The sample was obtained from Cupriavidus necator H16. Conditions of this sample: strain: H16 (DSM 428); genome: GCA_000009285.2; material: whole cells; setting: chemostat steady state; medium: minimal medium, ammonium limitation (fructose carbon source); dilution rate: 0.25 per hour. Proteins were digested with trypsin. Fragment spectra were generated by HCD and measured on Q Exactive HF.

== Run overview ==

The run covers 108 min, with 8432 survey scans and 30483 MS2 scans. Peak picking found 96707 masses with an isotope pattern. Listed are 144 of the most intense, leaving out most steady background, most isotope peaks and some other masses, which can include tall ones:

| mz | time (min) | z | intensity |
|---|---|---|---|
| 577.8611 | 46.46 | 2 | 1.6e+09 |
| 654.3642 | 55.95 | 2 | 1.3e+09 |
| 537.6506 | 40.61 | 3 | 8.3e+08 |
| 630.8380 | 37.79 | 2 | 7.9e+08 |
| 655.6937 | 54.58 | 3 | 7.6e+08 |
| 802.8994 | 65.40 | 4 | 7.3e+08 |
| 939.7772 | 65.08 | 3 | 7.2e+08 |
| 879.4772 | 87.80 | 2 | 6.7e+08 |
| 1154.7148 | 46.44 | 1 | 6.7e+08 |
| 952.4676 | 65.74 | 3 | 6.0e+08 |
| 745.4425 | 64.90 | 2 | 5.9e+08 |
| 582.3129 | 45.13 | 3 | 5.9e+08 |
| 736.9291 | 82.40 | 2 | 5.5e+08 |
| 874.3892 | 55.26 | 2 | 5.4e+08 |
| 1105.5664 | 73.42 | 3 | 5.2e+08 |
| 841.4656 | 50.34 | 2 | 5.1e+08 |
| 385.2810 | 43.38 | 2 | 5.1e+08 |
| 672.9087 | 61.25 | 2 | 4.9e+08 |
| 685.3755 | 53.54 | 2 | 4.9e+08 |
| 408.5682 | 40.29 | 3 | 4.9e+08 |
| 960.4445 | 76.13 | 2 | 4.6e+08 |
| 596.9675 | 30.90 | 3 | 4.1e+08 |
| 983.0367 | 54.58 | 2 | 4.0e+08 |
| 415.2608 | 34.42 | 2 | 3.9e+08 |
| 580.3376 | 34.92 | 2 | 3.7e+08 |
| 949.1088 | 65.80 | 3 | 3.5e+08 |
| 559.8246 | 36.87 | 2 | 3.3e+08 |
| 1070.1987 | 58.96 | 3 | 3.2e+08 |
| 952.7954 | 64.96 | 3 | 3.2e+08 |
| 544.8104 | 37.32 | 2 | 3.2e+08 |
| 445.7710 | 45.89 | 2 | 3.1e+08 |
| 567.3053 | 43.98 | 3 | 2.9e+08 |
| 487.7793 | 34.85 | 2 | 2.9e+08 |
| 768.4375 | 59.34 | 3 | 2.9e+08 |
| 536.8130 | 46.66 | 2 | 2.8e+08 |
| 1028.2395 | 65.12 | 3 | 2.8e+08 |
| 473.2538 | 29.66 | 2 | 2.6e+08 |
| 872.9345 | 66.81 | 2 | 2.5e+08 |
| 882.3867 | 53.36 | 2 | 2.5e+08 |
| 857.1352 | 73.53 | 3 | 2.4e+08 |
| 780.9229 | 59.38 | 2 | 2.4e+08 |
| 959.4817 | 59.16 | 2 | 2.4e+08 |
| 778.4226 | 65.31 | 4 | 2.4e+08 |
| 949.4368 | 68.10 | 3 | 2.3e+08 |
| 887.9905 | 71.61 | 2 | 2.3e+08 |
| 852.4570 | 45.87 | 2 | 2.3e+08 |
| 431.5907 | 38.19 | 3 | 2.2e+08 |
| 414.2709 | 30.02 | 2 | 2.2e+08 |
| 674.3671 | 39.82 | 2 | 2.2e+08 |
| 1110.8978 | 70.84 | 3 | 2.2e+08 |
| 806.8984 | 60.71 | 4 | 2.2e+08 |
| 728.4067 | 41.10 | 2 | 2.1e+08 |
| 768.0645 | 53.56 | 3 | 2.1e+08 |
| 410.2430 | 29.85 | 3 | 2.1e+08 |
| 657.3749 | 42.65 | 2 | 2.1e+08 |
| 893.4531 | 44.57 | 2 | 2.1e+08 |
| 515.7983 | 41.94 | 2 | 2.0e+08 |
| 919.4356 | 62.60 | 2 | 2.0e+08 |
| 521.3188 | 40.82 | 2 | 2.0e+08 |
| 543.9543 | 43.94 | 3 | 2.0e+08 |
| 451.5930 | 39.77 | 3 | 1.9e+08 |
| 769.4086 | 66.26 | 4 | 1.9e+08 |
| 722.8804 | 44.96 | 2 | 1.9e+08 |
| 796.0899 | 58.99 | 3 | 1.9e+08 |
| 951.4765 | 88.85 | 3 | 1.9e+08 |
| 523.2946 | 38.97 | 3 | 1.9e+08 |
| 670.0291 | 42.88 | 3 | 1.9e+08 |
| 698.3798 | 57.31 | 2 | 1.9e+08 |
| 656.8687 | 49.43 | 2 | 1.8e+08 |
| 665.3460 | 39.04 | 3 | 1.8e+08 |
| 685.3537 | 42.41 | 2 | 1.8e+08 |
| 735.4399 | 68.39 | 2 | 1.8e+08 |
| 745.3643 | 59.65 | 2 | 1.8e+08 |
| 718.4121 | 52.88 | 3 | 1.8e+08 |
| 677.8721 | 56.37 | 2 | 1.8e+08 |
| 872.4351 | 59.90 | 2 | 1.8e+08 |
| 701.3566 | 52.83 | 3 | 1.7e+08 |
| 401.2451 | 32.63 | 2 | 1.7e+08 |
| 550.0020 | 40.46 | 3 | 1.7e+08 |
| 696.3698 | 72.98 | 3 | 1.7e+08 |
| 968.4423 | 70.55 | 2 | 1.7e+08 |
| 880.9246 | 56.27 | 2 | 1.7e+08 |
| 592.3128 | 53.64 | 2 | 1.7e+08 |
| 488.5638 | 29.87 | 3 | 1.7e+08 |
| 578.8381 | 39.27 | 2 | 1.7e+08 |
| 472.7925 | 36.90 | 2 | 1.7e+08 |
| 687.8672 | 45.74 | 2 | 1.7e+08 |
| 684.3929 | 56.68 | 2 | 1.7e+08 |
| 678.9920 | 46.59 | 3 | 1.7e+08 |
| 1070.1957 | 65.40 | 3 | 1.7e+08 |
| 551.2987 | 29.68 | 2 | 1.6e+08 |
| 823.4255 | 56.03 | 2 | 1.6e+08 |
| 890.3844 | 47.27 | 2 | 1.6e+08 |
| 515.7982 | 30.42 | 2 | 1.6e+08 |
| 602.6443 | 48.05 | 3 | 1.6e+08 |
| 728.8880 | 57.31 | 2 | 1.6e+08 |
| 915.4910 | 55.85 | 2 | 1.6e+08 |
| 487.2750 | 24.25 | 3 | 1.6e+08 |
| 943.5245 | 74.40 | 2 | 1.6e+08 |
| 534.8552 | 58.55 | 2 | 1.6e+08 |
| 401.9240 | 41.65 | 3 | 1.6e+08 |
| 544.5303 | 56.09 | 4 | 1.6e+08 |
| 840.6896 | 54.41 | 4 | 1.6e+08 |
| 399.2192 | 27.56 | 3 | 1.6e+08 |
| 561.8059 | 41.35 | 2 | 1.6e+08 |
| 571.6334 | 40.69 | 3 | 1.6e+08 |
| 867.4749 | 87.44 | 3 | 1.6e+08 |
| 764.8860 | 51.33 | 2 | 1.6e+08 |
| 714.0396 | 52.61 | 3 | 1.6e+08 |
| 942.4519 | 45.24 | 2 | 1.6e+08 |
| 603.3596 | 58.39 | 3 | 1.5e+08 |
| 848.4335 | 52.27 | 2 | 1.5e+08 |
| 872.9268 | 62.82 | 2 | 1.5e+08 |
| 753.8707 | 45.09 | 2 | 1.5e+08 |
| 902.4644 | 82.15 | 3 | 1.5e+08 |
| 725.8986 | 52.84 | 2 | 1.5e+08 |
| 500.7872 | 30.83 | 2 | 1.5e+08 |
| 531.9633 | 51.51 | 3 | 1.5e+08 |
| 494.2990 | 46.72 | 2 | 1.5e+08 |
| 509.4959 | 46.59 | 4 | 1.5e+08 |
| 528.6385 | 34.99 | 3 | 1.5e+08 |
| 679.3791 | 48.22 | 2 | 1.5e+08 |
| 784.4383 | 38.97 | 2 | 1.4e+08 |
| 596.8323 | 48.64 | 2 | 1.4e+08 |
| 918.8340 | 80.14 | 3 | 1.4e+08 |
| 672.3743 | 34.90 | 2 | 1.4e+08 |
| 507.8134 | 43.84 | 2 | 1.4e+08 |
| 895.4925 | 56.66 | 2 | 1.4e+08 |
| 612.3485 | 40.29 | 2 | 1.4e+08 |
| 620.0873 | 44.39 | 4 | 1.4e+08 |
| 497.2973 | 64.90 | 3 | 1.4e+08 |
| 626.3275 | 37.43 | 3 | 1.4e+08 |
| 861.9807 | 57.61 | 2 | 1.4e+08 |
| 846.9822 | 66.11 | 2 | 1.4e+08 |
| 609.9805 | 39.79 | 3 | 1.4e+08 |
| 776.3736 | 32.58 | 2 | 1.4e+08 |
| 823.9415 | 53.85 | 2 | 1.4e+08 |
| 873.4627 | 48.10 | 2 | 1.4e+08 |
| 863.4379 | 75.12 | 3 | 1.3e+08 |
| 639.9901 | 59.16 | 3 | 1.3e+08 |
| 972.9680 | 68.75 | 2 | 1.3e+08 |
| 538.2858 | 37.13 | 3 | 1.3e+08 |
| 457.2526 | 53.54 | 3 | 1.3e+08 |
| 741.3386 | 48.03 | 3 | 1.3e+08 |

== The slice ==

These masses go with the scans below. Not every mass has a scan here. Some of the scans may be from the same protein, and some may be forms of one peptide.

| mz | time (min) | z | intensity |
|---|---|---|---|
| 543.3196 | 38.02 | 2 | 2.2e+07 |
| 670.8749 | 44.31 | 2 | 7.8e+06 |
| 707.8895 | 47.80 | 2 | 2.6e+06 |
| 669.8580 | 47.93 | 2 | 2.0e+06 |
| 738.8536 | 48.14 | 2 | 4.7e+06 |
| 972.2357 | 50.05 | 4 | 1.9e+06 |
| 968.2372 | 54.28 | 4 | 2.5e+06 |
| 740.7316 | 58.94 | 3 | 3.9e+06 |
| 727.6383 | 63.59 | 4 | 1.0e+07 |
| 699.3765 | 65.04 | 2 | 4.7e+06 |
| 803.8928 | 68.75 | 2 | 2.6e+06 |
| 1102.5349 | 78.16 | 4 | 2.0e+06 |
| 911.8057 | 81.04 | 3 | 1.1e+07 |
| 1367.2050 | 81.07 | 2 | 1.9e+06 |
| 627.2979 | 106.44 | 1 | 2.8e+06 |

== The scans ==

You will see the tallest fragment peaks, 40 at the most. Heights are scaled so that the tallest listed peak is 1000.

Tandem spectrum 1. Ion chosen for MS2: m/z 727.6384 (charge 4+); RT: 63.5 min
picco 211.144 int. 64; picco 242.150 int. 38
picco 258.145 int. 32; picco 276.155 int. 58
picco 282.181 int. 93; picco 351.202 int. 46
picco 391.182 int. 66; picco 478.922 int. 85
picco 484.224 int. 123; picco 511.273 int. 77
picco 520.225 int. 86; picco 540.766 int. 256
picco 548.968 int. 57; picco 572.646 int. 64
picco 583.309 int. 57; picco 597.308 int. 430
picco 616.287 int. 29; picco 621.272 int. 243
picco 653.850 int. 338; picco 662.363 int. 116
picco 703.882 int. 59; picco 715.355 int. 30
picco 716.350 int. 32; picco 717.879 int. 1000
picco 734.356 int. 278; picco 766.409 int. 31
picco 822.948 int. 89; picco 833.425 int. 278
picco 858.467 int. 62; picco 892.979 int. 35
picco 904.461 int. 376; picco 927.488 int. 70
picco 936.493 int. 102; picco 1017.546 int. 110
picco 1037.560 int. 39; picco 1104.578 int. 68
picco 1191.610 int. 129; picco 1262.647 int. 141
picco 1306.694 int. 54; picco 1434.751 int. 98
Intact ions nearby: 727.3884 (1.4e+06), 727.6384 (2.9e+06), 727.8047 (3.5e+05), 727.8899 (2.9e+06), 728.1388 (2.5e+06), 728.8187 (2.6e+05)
Fragment ions:
276.16 → y_2 +EK
391.18 → y_3 +D
520.23 → y_4 +E
621.27 → y_5 +T
734.36 → y_6 +L
833.43 → y_7 +V
904.46 → y_8 +A
1017.55 → y_9 +L
1104.58 → y_10 +S
1191.61 → y_11 +S
1262.65 → y_12 +A
616.29 → b_5
715.36 → b_6 +V
484.22 → b_8^2 +HD
540.77 → b_9^2 +L
597.31 → b_10^2 +I
1306.69 → b_11 +L
653.85 → b_11^2
1434.75 → b_12 +Q
717.88 → b_12^2
478.92 → b_12^3
766.41 → b_13^2 +P
511.27 → b_13^3
822.95 → b_14^2 +L
548.97 → b_14^3
858.47 → b_15^2 +A
572.65 → b_15^3
1037.56 → b_19^2
258.15 → y_2-H2O
716.35 → y_6-H2O
892.98 → b_16-H2O^2
936.49 → b_17-H2O^2
211.14 → internal-PL
242.15 → internal-LQ
282.18 → internal-PLA
Peptide: RC[+57.0215]GLEVHDLILQPLASSLAVLTEDEK with an M+1 precursor
Confidence in the match: near certain

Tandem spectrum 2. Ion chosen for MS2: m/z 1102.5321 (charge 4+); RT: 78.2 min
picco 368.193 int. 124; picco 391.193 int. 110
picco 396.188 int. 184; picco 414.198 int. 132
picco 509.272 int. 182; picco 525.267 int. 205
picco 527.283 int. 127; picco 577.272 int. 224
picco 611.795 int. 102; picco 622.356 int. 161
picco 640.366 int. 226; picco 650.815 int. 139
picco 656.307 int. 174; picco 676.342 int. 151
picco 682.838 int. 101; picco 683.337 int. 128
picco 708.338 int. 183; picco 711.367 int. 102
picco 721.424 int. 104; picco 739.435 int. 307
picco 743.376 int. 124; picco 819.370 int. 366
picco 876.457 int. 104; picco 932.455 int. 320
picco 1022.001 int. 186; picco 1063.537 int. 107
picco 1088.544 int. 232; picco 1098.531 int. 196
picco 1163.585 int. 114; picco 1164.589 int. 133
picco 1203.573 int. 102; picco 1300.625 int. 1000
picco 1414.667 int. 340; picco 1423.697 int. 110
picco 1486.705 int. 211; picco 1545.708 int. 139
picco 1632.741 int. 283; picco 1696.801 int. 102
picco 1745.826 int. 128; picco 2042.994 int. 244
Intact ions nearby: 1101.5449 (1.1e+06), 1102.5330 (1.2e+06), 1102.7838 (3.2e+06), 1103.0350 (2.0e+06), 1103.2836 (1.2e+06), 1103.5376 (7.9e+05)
Fragment ions: none made
Peptide: not identified

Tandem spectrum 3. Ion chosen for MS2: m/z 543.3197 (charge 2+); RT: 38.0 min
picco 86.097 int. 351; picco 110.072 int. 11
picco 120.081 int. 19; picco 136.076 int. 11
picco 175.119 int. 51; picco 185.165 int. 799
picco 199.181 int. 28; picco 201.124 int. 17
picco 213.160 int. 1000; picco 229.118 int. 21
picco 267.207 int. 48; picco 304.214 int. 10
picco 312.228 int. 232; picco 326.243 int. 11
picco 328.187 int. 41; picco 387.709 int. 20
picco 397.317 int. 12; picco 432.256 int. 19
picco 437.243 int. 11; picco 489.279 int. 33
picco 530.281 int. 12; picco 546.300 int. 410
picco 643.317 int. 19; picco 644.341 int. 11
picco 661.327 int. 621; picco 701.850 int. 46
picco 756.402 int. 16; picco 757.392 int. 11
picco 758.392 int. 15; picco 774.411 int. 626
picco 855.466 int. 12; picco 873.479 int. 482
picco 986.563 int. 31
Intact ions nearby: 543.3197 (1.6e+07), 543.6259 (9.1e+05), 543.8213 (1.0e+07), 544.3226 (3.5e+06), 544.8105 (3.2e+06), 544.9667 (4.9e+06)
Fragment ions:
175.12 → y_1 +R
432.26 → y_4 +GSL
489.28 → y_5 +G
546.30 → y_6 +G
661.33 → y_7 +D
774.41 → y_8 +I
387.71 → y_8^2
873.48 → y_9 +V
437.24 → y_9^2
986.56 → y_10 +L
213.16 → b_2 +VL
312.23 → b_3 +V
643.32 → y_7-H2O
756.40 → y_8-H2O
855.47 → y_9-H2O
185.17 → a_2
201.12 → internal-SL
229.12 → internal-ID
326.24 → internal-LVI
328.19 → internal-VID
86.10 → imm L/I
Peptide: VLVIDGGGSLR
Confidence in the match: near certain

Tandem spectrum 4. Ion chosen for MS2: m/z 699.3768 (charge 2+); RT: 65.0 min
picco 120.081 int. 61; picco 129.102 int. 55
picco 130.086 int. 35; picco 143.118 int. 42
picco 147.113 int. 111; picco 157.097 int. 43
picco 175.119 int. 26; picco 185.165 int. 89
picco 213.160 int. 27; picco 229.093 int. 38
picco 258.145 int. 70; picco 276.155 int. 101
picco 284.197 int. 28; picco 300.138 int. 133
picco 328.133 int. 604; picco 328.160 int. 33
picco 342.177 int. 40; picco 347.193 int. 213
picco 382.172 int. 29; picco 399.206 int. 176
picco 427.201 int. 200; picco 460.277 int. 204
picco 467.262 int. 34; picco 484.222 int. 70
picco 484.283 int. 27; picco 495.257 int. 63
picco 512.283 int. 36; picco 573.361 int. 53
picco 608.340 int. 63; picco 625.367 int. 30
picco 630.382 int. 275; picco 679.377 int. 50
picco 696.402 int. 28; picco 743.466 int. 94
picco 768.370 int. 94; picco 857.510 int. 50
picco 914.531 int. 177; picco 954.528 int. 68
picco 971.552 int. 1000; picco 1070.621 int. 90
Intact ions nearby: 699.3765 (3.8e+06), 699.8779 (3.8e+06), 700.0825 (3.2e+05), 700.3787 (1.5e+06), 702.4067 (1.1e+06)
Fragment ions:
147.11 → y_1 +K
276.16 → y_2 +E
347.19 → y_3 +A
460.28 → y_4 +L
573.36 → y_5 +L
630.38 → y_6 +G
743.47 → y_7 +L
857.51 → y_8 +N
914.53 → y_9 +G
971.55 → y_10 +G
1070.62 → y_11 +V
328.13 → b_3 +C[+39.9949]AL
427.20 → b_4 +V
484.22 → b_5 +G
768.37 → b_8 +GNL
129.10 → y_1-H2O
130.09 → y_1-NH3
258.15 → y_2-H2O
954.53 → y_10-NH3
300.14 → a_3
399.21 → a_4
157.10 → internal-VG
185.17 → internal-LV-CO
213.16 → internal-LV
229.09 → internal-GGN
284.20 → internal-ALV
328.16 → internal-VGGN
342.18 → internal-GGNL
Peptide: C[+39.9949]ALVGGNLGLLAEK
Confidence in the match: likely

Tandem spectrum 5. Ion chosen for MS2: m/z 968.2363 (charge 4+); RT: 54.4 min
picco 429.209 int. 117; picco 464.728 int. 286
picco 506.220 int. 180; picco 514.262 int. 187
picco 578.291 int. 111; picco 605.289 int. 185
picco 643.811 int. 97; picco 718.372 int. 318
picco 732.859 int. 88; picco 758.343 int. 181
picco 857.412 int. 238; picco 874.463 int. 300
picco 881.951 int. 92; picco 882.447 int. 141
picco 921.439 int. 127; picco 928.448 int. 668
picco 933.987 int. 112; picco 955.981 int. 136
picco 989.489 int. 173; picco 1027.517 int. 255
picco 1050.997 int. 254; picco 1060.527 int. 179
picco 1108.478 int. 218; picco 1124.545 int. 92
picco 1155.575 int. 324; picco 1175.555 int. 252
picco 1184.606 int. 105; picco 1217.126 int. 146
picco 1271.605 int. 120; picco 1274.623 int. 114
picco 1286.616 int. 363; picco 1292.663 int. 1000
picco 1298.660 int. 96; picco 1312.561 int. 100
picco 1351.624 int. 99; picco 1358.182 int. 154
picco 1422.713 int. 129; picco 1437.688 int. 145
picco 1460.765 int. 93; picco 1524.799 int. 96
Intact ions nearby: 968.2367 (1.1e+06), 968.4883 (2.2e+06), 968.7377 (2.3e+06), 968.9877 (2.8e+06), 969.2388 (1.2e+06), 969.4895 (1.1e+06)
Fragment ions:
506.22 → y_4
605.29 → y_5 +V
718.37 → y_6 +L
874.46 → y_8 +GV
989.49 → y_9 +D
1060.53 → y_10 +A
1175.56 → y_11 +D
1274.62 → y_12 +V
1437.69 → y_13 +Y
1292.66 → y_24^2
1358.18 → y_25^2 +M
758.34 → b_7
857.41 → b_8 +V
429.21 → b_8^2
928.45 → b_9 +A
464.73 → b_9^2
1027.52 → b_10 +V
514.26 → b_10^2
1155.58 → b_11 +Q
578.29 → b_11^2
1286.62 → b_12 +M
643.81 → b_12^2
1217.13 → b_23^2
1298.66 → b_24^2 +Y
Peptide: RNVGESDVAVQMPGAVVRPGNWIYVDADGVLVSDER
Confidence in the match: very likely

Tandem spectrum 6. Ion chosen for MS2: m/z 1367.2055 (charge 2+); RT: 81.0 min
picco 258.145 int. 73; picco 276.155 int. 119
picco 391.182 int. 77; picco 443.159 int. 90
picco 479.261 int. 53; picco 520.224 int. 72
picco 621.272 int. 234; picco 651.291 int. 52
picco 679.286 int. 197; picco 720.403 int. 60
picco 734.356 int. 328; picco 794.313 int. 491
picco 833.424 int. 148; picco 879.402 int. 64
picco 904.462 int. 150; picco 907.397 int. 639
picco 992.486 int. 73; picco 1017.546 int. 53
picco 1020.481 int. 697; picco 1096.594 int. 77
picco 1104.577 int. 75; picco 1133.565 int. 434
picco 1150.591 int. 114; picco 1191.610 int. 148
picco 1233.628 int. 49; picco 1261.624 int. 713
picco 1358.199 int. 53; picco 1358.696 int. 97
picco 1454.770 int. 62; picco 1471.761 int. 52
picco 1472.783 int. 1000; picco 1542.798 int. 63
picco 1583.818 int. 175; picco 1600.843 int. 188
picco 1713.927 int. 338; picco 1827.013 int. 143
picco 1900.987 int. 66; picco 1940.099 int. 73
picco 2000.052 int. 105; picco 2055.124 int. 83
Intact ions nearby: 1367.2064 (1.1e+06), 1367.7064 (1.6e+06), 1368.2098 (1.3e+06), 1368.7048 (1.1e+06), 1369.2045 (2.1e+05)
Fragment ions:
276.16 → y_2 +EK
391.18 → y_3 +D
520.22 → y_4 +E
621.27 → y_5 +T
734.36 → y_6 +L
833.42 → y_7 +V
904.46 → y_8 +A
1017.55 → y_9 +L
1104.58 → y_10 +S
1191.61 → y_11 +S
1472.78 → y_14 +PLA
1600.84 → y_15 +Q
1713.93 → y_16 +L
1827.01 → y_17 +I
1940.10 → y_18 +L
2055.12 → y_19 +D
1096.59 → y_20^2 +H
443.16 → b_4
679.29 → b_6 +VH
794.31 → b_7 +D
907.40 → b_8 +L
1020.48 → b_9 +I
1133.57 → b_10 +L
1261.62 → b_11 +Q
1471.76 → b_13 +PL
1542.80 → b_14 +A
1900.99 → b_18
2000.05 → b_19 +V
258.15 → y_2-H2O
1454.77 → y_14-H2O
1583.82 → y_15-NH3
651.29 → a_6
879.40 → a_8
992.49 → a_9
1233.63 → a_11
1358.20 → p-H2O^2
479.26 → internal-LEVH
1358.70 → p-H2O^2+i
Peptide: C[+39.9949]GLEVHDLILQPLASSLAVLTEDEK
Confidence in the match: likely

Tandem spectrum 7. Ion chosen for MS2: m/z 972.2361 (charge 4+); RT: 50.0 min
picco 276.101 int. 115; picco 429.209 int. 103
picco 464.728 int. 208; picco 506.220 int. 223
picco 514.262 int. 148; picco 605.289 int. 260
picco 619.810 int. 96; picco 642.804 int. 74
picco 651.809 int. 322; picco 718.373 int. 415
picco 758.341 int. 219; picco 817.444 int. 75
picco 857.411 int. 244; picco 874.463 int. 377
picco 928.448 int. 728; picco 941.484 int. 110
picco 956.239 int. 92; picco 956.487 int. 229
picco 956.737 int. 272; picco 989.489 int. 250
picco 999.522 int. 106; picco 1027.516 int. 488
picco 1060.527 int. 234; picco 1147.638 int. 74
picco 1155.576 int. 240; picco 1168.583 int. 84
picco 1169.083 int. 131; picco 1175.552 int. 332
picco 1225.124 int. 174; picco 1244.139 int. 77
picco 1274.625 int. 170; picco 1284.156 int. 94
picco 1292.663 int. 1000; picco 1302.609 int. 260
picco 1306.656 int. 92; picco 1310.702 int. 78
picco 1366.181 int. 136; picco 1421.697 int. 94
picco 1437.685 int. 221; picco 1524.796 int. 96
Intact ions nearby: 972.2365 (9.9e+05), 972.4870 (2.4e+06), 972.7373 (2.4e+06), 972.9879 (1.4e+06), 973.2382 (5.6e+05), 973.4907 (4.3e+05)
Against scan 5, the neutral mass is about 16.00 Da heavier. The peaks in common include scan 5's y_6, y_8, y_9, y_10, y_11, y_12, y_13 and y_24^2. Shifted by that mass, divided by the ion's charge: that scan's b_12 to 1302.61, b_12^2 to 651.81, b_23^2 to 1225.12, b_24^2 to 1306.66, y_25^2 to 1366.18.
Fragment ions:
506.22 → y_4
605.29 → y_5 +V
718.37 → y_6 +L
817.44 → y_7 +V
874.46 → y_8 +G
989.49 → y_9 +D
1060.53 → y_10 +A
1175.55 → y_11 +D
1274.63 → y_12 +V
1437.69 → y_13 +Y
1244.14 → y_23^2
1292.66 → y_24^2 +P
1366.18 → y_25^2 +M[+15.9949]
758.34 → b_7
857.41 → b_8 +V
429.21 → b_8^2
928.45 → b_9 +A
464.73 → b_9^2
1027.52 → b_10 +V
514.26 → b_10^2
1155.58 → b_11 +Q
1302.61 → b_12 +M[+15.9949]
651.81 → b_12^2
941.48 → b_18^2
1168.58 → b_22^2
1225.12 → b_23^2 +I
1306.66 → b_24^2 +Y
1284.16 → y_24-NH3^2
1421.70 → y_26-NH3^2
642.80 → b_12-H2O^2
999.52 → a_10
956.24 → p-CH4SO^4
276.10 → internal-QM[+15.9949]
956.49 → p-CH4SO^4+i
956.74 → p-CH4SO^4+2i
1169.08 → b_22^2+i
Peptide: RNVGESDVAVQM[+15.9949]PGAVVRPGNWIYVDADGVLVSDER
Confidence in the match: near certain

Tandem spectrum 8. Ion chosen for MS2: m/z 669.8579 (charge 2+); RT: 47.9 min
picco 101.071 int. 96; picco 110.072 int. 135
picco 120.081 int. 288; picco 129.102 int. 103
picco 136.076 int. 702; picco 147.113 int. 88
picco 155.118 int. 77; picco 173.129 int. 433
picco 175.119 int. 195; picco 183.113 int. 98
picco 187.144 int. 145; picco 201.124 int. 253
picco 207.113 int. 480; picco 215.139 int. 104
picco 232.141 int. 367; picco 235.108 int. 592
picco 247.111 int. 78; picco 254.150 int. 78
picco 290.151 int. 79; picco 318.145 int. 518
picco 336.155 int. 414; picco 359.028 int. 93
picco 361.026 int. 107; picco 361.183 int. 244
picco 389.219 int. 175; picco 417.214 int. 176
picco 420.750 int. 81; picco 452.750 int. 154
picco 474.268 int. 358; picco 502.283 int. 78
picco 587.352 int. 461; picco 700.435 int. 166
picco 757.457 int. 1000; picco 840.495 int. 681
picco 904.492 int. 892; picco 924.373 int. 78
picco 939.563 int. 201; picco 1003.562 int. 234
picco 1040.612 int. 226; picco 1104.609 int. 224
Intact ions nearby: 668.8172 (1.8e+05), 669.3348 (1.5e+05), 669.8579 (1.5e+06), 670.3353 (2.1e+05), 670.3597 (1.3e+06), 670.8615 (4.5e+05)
Fragment ions:
175.12 → y_1 +R
232.14 → y_2 +G
361.18 → y_3 +E
474.27 → y_4 +L
587.35 → y_5 +L
700.44 → y_6 +L
757.46 → y_7 +G
904.49 → y_8 +M[+15.9949]
452.75 → y_8^2
1003.56 → y_9 +V
502.28 → y_9^2
1104.61 → y_10 +T
235.11 → b_2 +YA
336.16 → b_3 +T
840.50 → y_8-CH4SO
420.75 → y_8-CH4SO^2
939.56 → y_9-CH4SO
1040.61 → y_10-CH4SO
318.15 → b_3-H2O
417.21 → b_4-H2O
207.11 → a_2
173.13 → internal-TV-CO
183.11 → internal-TV-H2O
201.12 → internal-TV
247.11 → internal-VM[+15.9949]
136.08 → imm Y
Peptide: YATVM[+15.9949]GLLLEGR
Confidence in the match: near certain

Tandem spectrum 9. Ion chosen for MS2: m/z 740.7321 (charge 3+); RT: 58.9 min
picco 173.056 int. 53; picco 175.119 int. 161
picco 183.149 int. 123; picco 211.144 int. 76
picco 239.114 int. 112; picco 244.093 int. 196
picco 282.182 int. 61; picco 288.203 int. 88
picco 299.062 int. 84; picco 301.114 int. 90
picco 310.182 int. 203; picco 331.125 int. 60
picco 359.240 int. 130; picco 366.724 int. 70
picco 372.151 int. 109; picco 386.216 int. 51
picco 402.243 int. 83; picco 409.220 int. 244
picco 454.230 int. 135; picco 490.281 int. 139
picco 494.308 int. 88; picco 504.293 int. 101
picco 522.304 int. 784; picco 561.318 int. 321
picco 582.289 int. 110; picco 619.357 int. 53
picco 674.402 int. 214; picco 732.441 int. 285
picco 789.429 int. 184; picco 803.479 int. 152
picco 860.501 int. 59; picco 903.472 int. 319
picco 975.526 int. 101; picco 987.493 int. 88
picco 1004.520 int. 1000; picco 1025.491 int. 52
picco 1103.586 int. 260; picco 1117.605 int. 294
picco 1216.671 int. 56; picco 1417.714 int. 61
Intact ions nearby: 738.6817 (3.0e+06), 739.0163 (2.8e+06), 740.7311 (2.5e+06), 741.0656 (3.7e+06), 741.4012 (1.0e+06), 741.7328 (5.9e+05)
Fragment ions:
175.12 → y_1 +R
288.20 → y_2 +L
359.24 → y_3 +A
490.28 → y_4 +M
561.32 → y_5 +A
674.40 → y_6 +I
789.43 → y_7 +D
903.47 → y_8 +N
1004.52 → y_9 +T
1117.61 → y_10 +I
1417.71 → y_13 +GDQ
239.11 → b_2 +HT
409.22 → b_4 +AV
522.30 → b_5 +I
619.36 → b_6 +P
310.18 → b_6^2
732.44 → b_7 +I
366.72 → b_7^2
803.48 → b_8 +A
402.24 → b_8^2
860.50 → b_9 +G
975.53 → b_10 +D
1103.59 → b_11 +Q
1216.67 → b_12 +I
386.22 → y_7-H2O^2
987.49 → y_9-NH3
504.29 → b_5-H2O
494.31 → a_5
173.06 → internal-GD
183.15 → internal-IP-CO
211.14 → internal-IP
244.09 → internal-DQ
282.18 → internal-PIA
301.11 → internal-GDQ
331.13 → internal-TND
372.15 → internal-AGDQ
454.23 → internal-PIAGD
582.29 → internal-PIAGDQ
Peptide: HTAVIPIAGDQITNDIAMALR
Confidence in the match: near certain

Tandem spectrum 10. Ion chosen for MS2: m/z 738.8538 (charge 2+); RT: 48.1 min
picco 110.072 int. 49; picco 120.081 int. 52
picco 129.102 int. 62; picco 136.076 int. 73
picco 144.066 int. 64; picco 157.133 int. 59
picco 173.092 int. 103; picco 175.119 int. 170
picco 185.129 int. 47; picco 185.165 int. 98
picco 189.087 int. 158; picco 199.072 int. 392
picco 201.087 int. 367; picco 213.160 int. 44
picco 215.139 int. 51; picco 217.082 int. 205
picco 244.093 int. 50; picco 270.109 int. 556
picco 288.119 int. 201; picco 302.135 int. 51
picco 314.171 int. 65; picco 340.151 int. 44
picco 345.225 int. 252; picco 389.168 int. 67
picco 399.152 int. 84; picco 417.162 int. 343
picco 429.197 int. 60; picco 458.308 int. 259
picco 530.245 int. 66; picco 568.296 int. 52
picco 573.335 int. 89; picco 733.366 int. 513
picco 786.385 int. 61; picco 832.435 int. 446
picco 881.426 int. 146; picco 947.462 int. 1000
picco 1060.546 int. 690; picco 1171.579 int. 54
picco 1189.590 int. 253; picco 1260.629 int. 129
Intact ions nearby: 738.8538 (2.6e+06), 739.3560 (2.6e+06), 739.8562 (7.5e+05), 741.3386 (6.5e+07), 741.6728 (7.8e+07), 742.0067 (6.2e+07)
Fragment ions:
175.12 → y_1 +R
345.23 → y_3 +GI
458.31 → y_4 +I
573.34 → y_5 +D
733.37 → y_6 +C[+57.0215]
832.44 → y_7 +V
947.46 → y_8 +D
1060.55 → y_9 +L
1189.59 → y_10 +E
1260.63 → y_11 +A
217.08 → b_2 +DT
288.12 → b_3 +A
417.16 → b_4 +E
530.25 → b_5 +L
1171.58 → y_10-H2O
199.07 → b_2-H2O
270.11 → b_3-H2O
399.15 → b_4-H2O
189.09 → a_2
389.17 → a_4
173.09 → internal-TA
201.09 → internal-AE
302.14 → internal-TAE
314.17 → internal-AEL
429.20 → internal-AELD
Peptide: DTAELDVC[+57.0215]DIGIR
Confidence in the match: near certain

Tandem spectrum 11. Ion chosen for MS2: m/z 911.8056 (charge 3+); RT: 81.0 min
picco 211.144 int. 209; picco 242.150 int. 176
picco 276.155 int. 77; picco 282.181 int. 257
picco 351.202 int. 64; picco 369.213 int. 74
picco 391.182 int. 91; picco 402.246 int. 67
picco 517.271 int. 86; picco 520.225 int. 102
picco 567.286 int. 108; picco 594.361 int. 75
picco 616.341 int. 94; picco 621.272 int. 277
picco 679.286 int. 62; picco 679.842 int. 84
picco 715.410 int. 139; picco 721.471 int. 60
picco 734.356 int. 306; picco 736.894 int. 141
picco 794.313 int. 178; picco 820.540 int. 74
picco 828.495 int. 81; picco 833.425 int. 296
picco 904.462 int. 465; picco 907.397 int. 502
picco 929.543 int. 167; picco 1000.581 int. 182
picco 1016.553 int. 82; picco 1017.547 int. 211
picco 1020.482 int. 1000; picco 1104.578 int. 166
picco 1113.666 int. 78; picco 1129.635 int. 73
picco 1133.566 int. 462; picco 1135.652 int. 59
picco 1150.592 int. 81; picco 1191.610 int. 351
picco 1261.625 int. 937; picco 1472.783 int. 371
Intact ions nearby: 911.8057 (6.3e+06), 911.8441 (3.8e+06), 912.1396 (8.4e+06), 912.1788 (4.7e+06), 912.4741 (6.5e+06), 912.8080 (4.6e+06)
Fragment ions:
276.16 → y_2 +EK
391.18 → y_3 +D
520.23 → y_4 +E
621.27 → y_5 +T
734.36 → y_6 +L
833.43 → y_7 +V
904.46 → y_8 +A
1017.55 → y_9 +L
1104.58 → y_10 +S
1191.61 → y_11 +S
1472.78 → y_14 +PLA
736.89 → y_14^2
679.29 → b_6
794.31 → b_7 +D
907.40 → b_8 +L
1020.48 → b_9 +I
1133.57 → b_10 +L
567.29 → b_10^2
1261.63 → b_11 +Q
679.84 → b_12^2 +P
211.14 → internal-PL
242.15 → internal-LQ
282.18 → internal-PLA
369.21 → internal-PLAS
Peptide: C[+39.9949]GLEVHDLILQPLASSLAVLTEDEK
Confidence in the match: likely

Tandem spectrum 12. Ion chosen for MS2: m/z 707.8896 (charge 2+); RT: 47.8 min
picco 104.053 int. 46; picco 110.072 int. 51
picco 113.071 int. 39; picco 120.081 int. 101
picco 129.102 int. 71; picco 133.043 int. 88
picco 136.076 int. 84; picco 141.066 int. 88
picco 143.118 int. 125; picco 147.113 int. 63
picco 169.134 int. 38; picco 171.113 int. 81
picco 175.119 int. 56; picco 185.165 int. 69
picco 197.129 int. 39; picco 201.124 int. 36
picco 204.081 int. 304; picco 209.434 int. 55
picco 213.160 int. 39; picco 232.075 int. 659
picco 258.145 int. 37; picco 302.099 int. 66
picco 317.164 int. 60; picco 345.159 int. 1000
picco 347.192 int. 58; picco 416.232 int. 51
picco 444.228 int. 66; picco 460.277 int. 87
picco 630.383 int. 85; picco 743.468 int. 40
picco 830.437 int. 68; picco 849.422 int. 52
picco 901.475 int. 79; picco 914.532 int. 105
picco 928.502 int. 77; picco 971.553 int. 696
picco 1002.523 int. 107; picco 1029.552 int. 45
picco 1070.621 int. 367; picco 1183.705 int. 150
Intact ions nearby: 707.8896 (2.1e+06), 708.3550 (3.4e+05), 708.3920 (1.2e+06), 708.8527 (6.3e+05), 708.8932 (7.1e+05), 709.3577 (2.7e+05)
Fragment ions:
147.11 → y_1 +K
347.19 → y_3 +AE
460.28 → y_4 +L
630.38 → y_6 +GL
743.47 → y_7 +L
914.53 → y_9 +GN
971.55 → y_10 +G
1070.62 → y_11 +V
1183.71 → y_12 +L
232.08 → b_2 +C[+57.0215]A
345.16 → b_3 +L
444.23 → b_4 +V
129.10 → y_1-H2O
258.15 → y_2-H2O
133.04 → a_1
204.08 → a_2
317.16 → a_3
416.23 → a_4
143.12 → internal-LG-CO
171.11 → internal-LG
185.17 → internal-LV-CO
213.16 → internal-LV
Peptide: C[+57.0215]ALVGGNLGLLAEK
Confidence in the match: near certain

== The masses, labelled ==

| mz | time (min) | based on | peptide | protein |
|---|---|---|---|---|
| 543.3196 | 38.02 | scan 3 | VLVIDGGGSLR | H16_A2230 |
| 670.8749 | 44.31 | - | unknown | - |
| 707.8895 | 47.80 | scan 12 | C[+57.0215]ALVGGNLGLLAEK | H16_A2230 |
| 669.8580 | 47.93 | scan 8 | YATVM[+15.9949]GLLLEGR | ftsA |
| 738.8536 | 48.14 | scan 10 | DTAELDVC[+57.0215]DIGIR | H16_A2230 |
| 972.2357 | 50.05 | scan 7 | RNVGESDVAVQM[+15.9949]PGAVVRPGNWIYVDADGVLVSDER | H16_A2230 |
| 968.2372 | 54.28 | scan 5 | RNVGESDVAVQMPGAVVRPGNWIYVDADGVLVSDER | H16_A2230 |
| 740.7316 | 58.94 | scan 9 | HTAVIPIAGDQITNDIAMALR | ftsA |
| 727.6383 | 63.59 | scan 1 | RC[+57.0215]GLEVHDLILQPLASSLAVLTEDEK with an M+1 precursor | ftsA |
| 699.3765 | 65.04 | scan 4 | C[+39.9949]ALVGGNLGLLAEK (uncertain) | H16_A2230, if the peptide is right |
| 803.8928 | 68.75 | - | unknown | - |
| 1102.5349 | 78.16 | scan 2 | unknown | - |
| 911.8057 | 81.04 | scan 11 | C[+39.9949]GLEVHDLILQPLASSLAVLTEDEK (uncertain) | ftsA, if the peptide is right |
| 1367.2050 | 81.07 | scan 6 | C[+39.9949]GLEVHDLILQPLASSLAVLTEDEK (uncertain) | ftsA, if the peptide is right |
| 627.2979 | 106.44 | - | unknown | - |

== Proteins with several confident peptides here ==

- Scans 1, 8 and 9: 3 peptides of Cell division protein FtsA (ftsA, Q0K6M8). These scans cover residues 176-201, 227-247 and 368-379 of its 410 residues. Scans 6 and 11 may belong here too.
- Scans 3, 5, 7, 10 and 12: 4 peptides of Putative 4-hydroxy-4-methyl-2-oxoglutarate aldolase (H16_A2230, Q0K9J4). These scans cover residues 65-89, 103-115 and 127-162 of its 165 residues. Scan 4 may belong here too.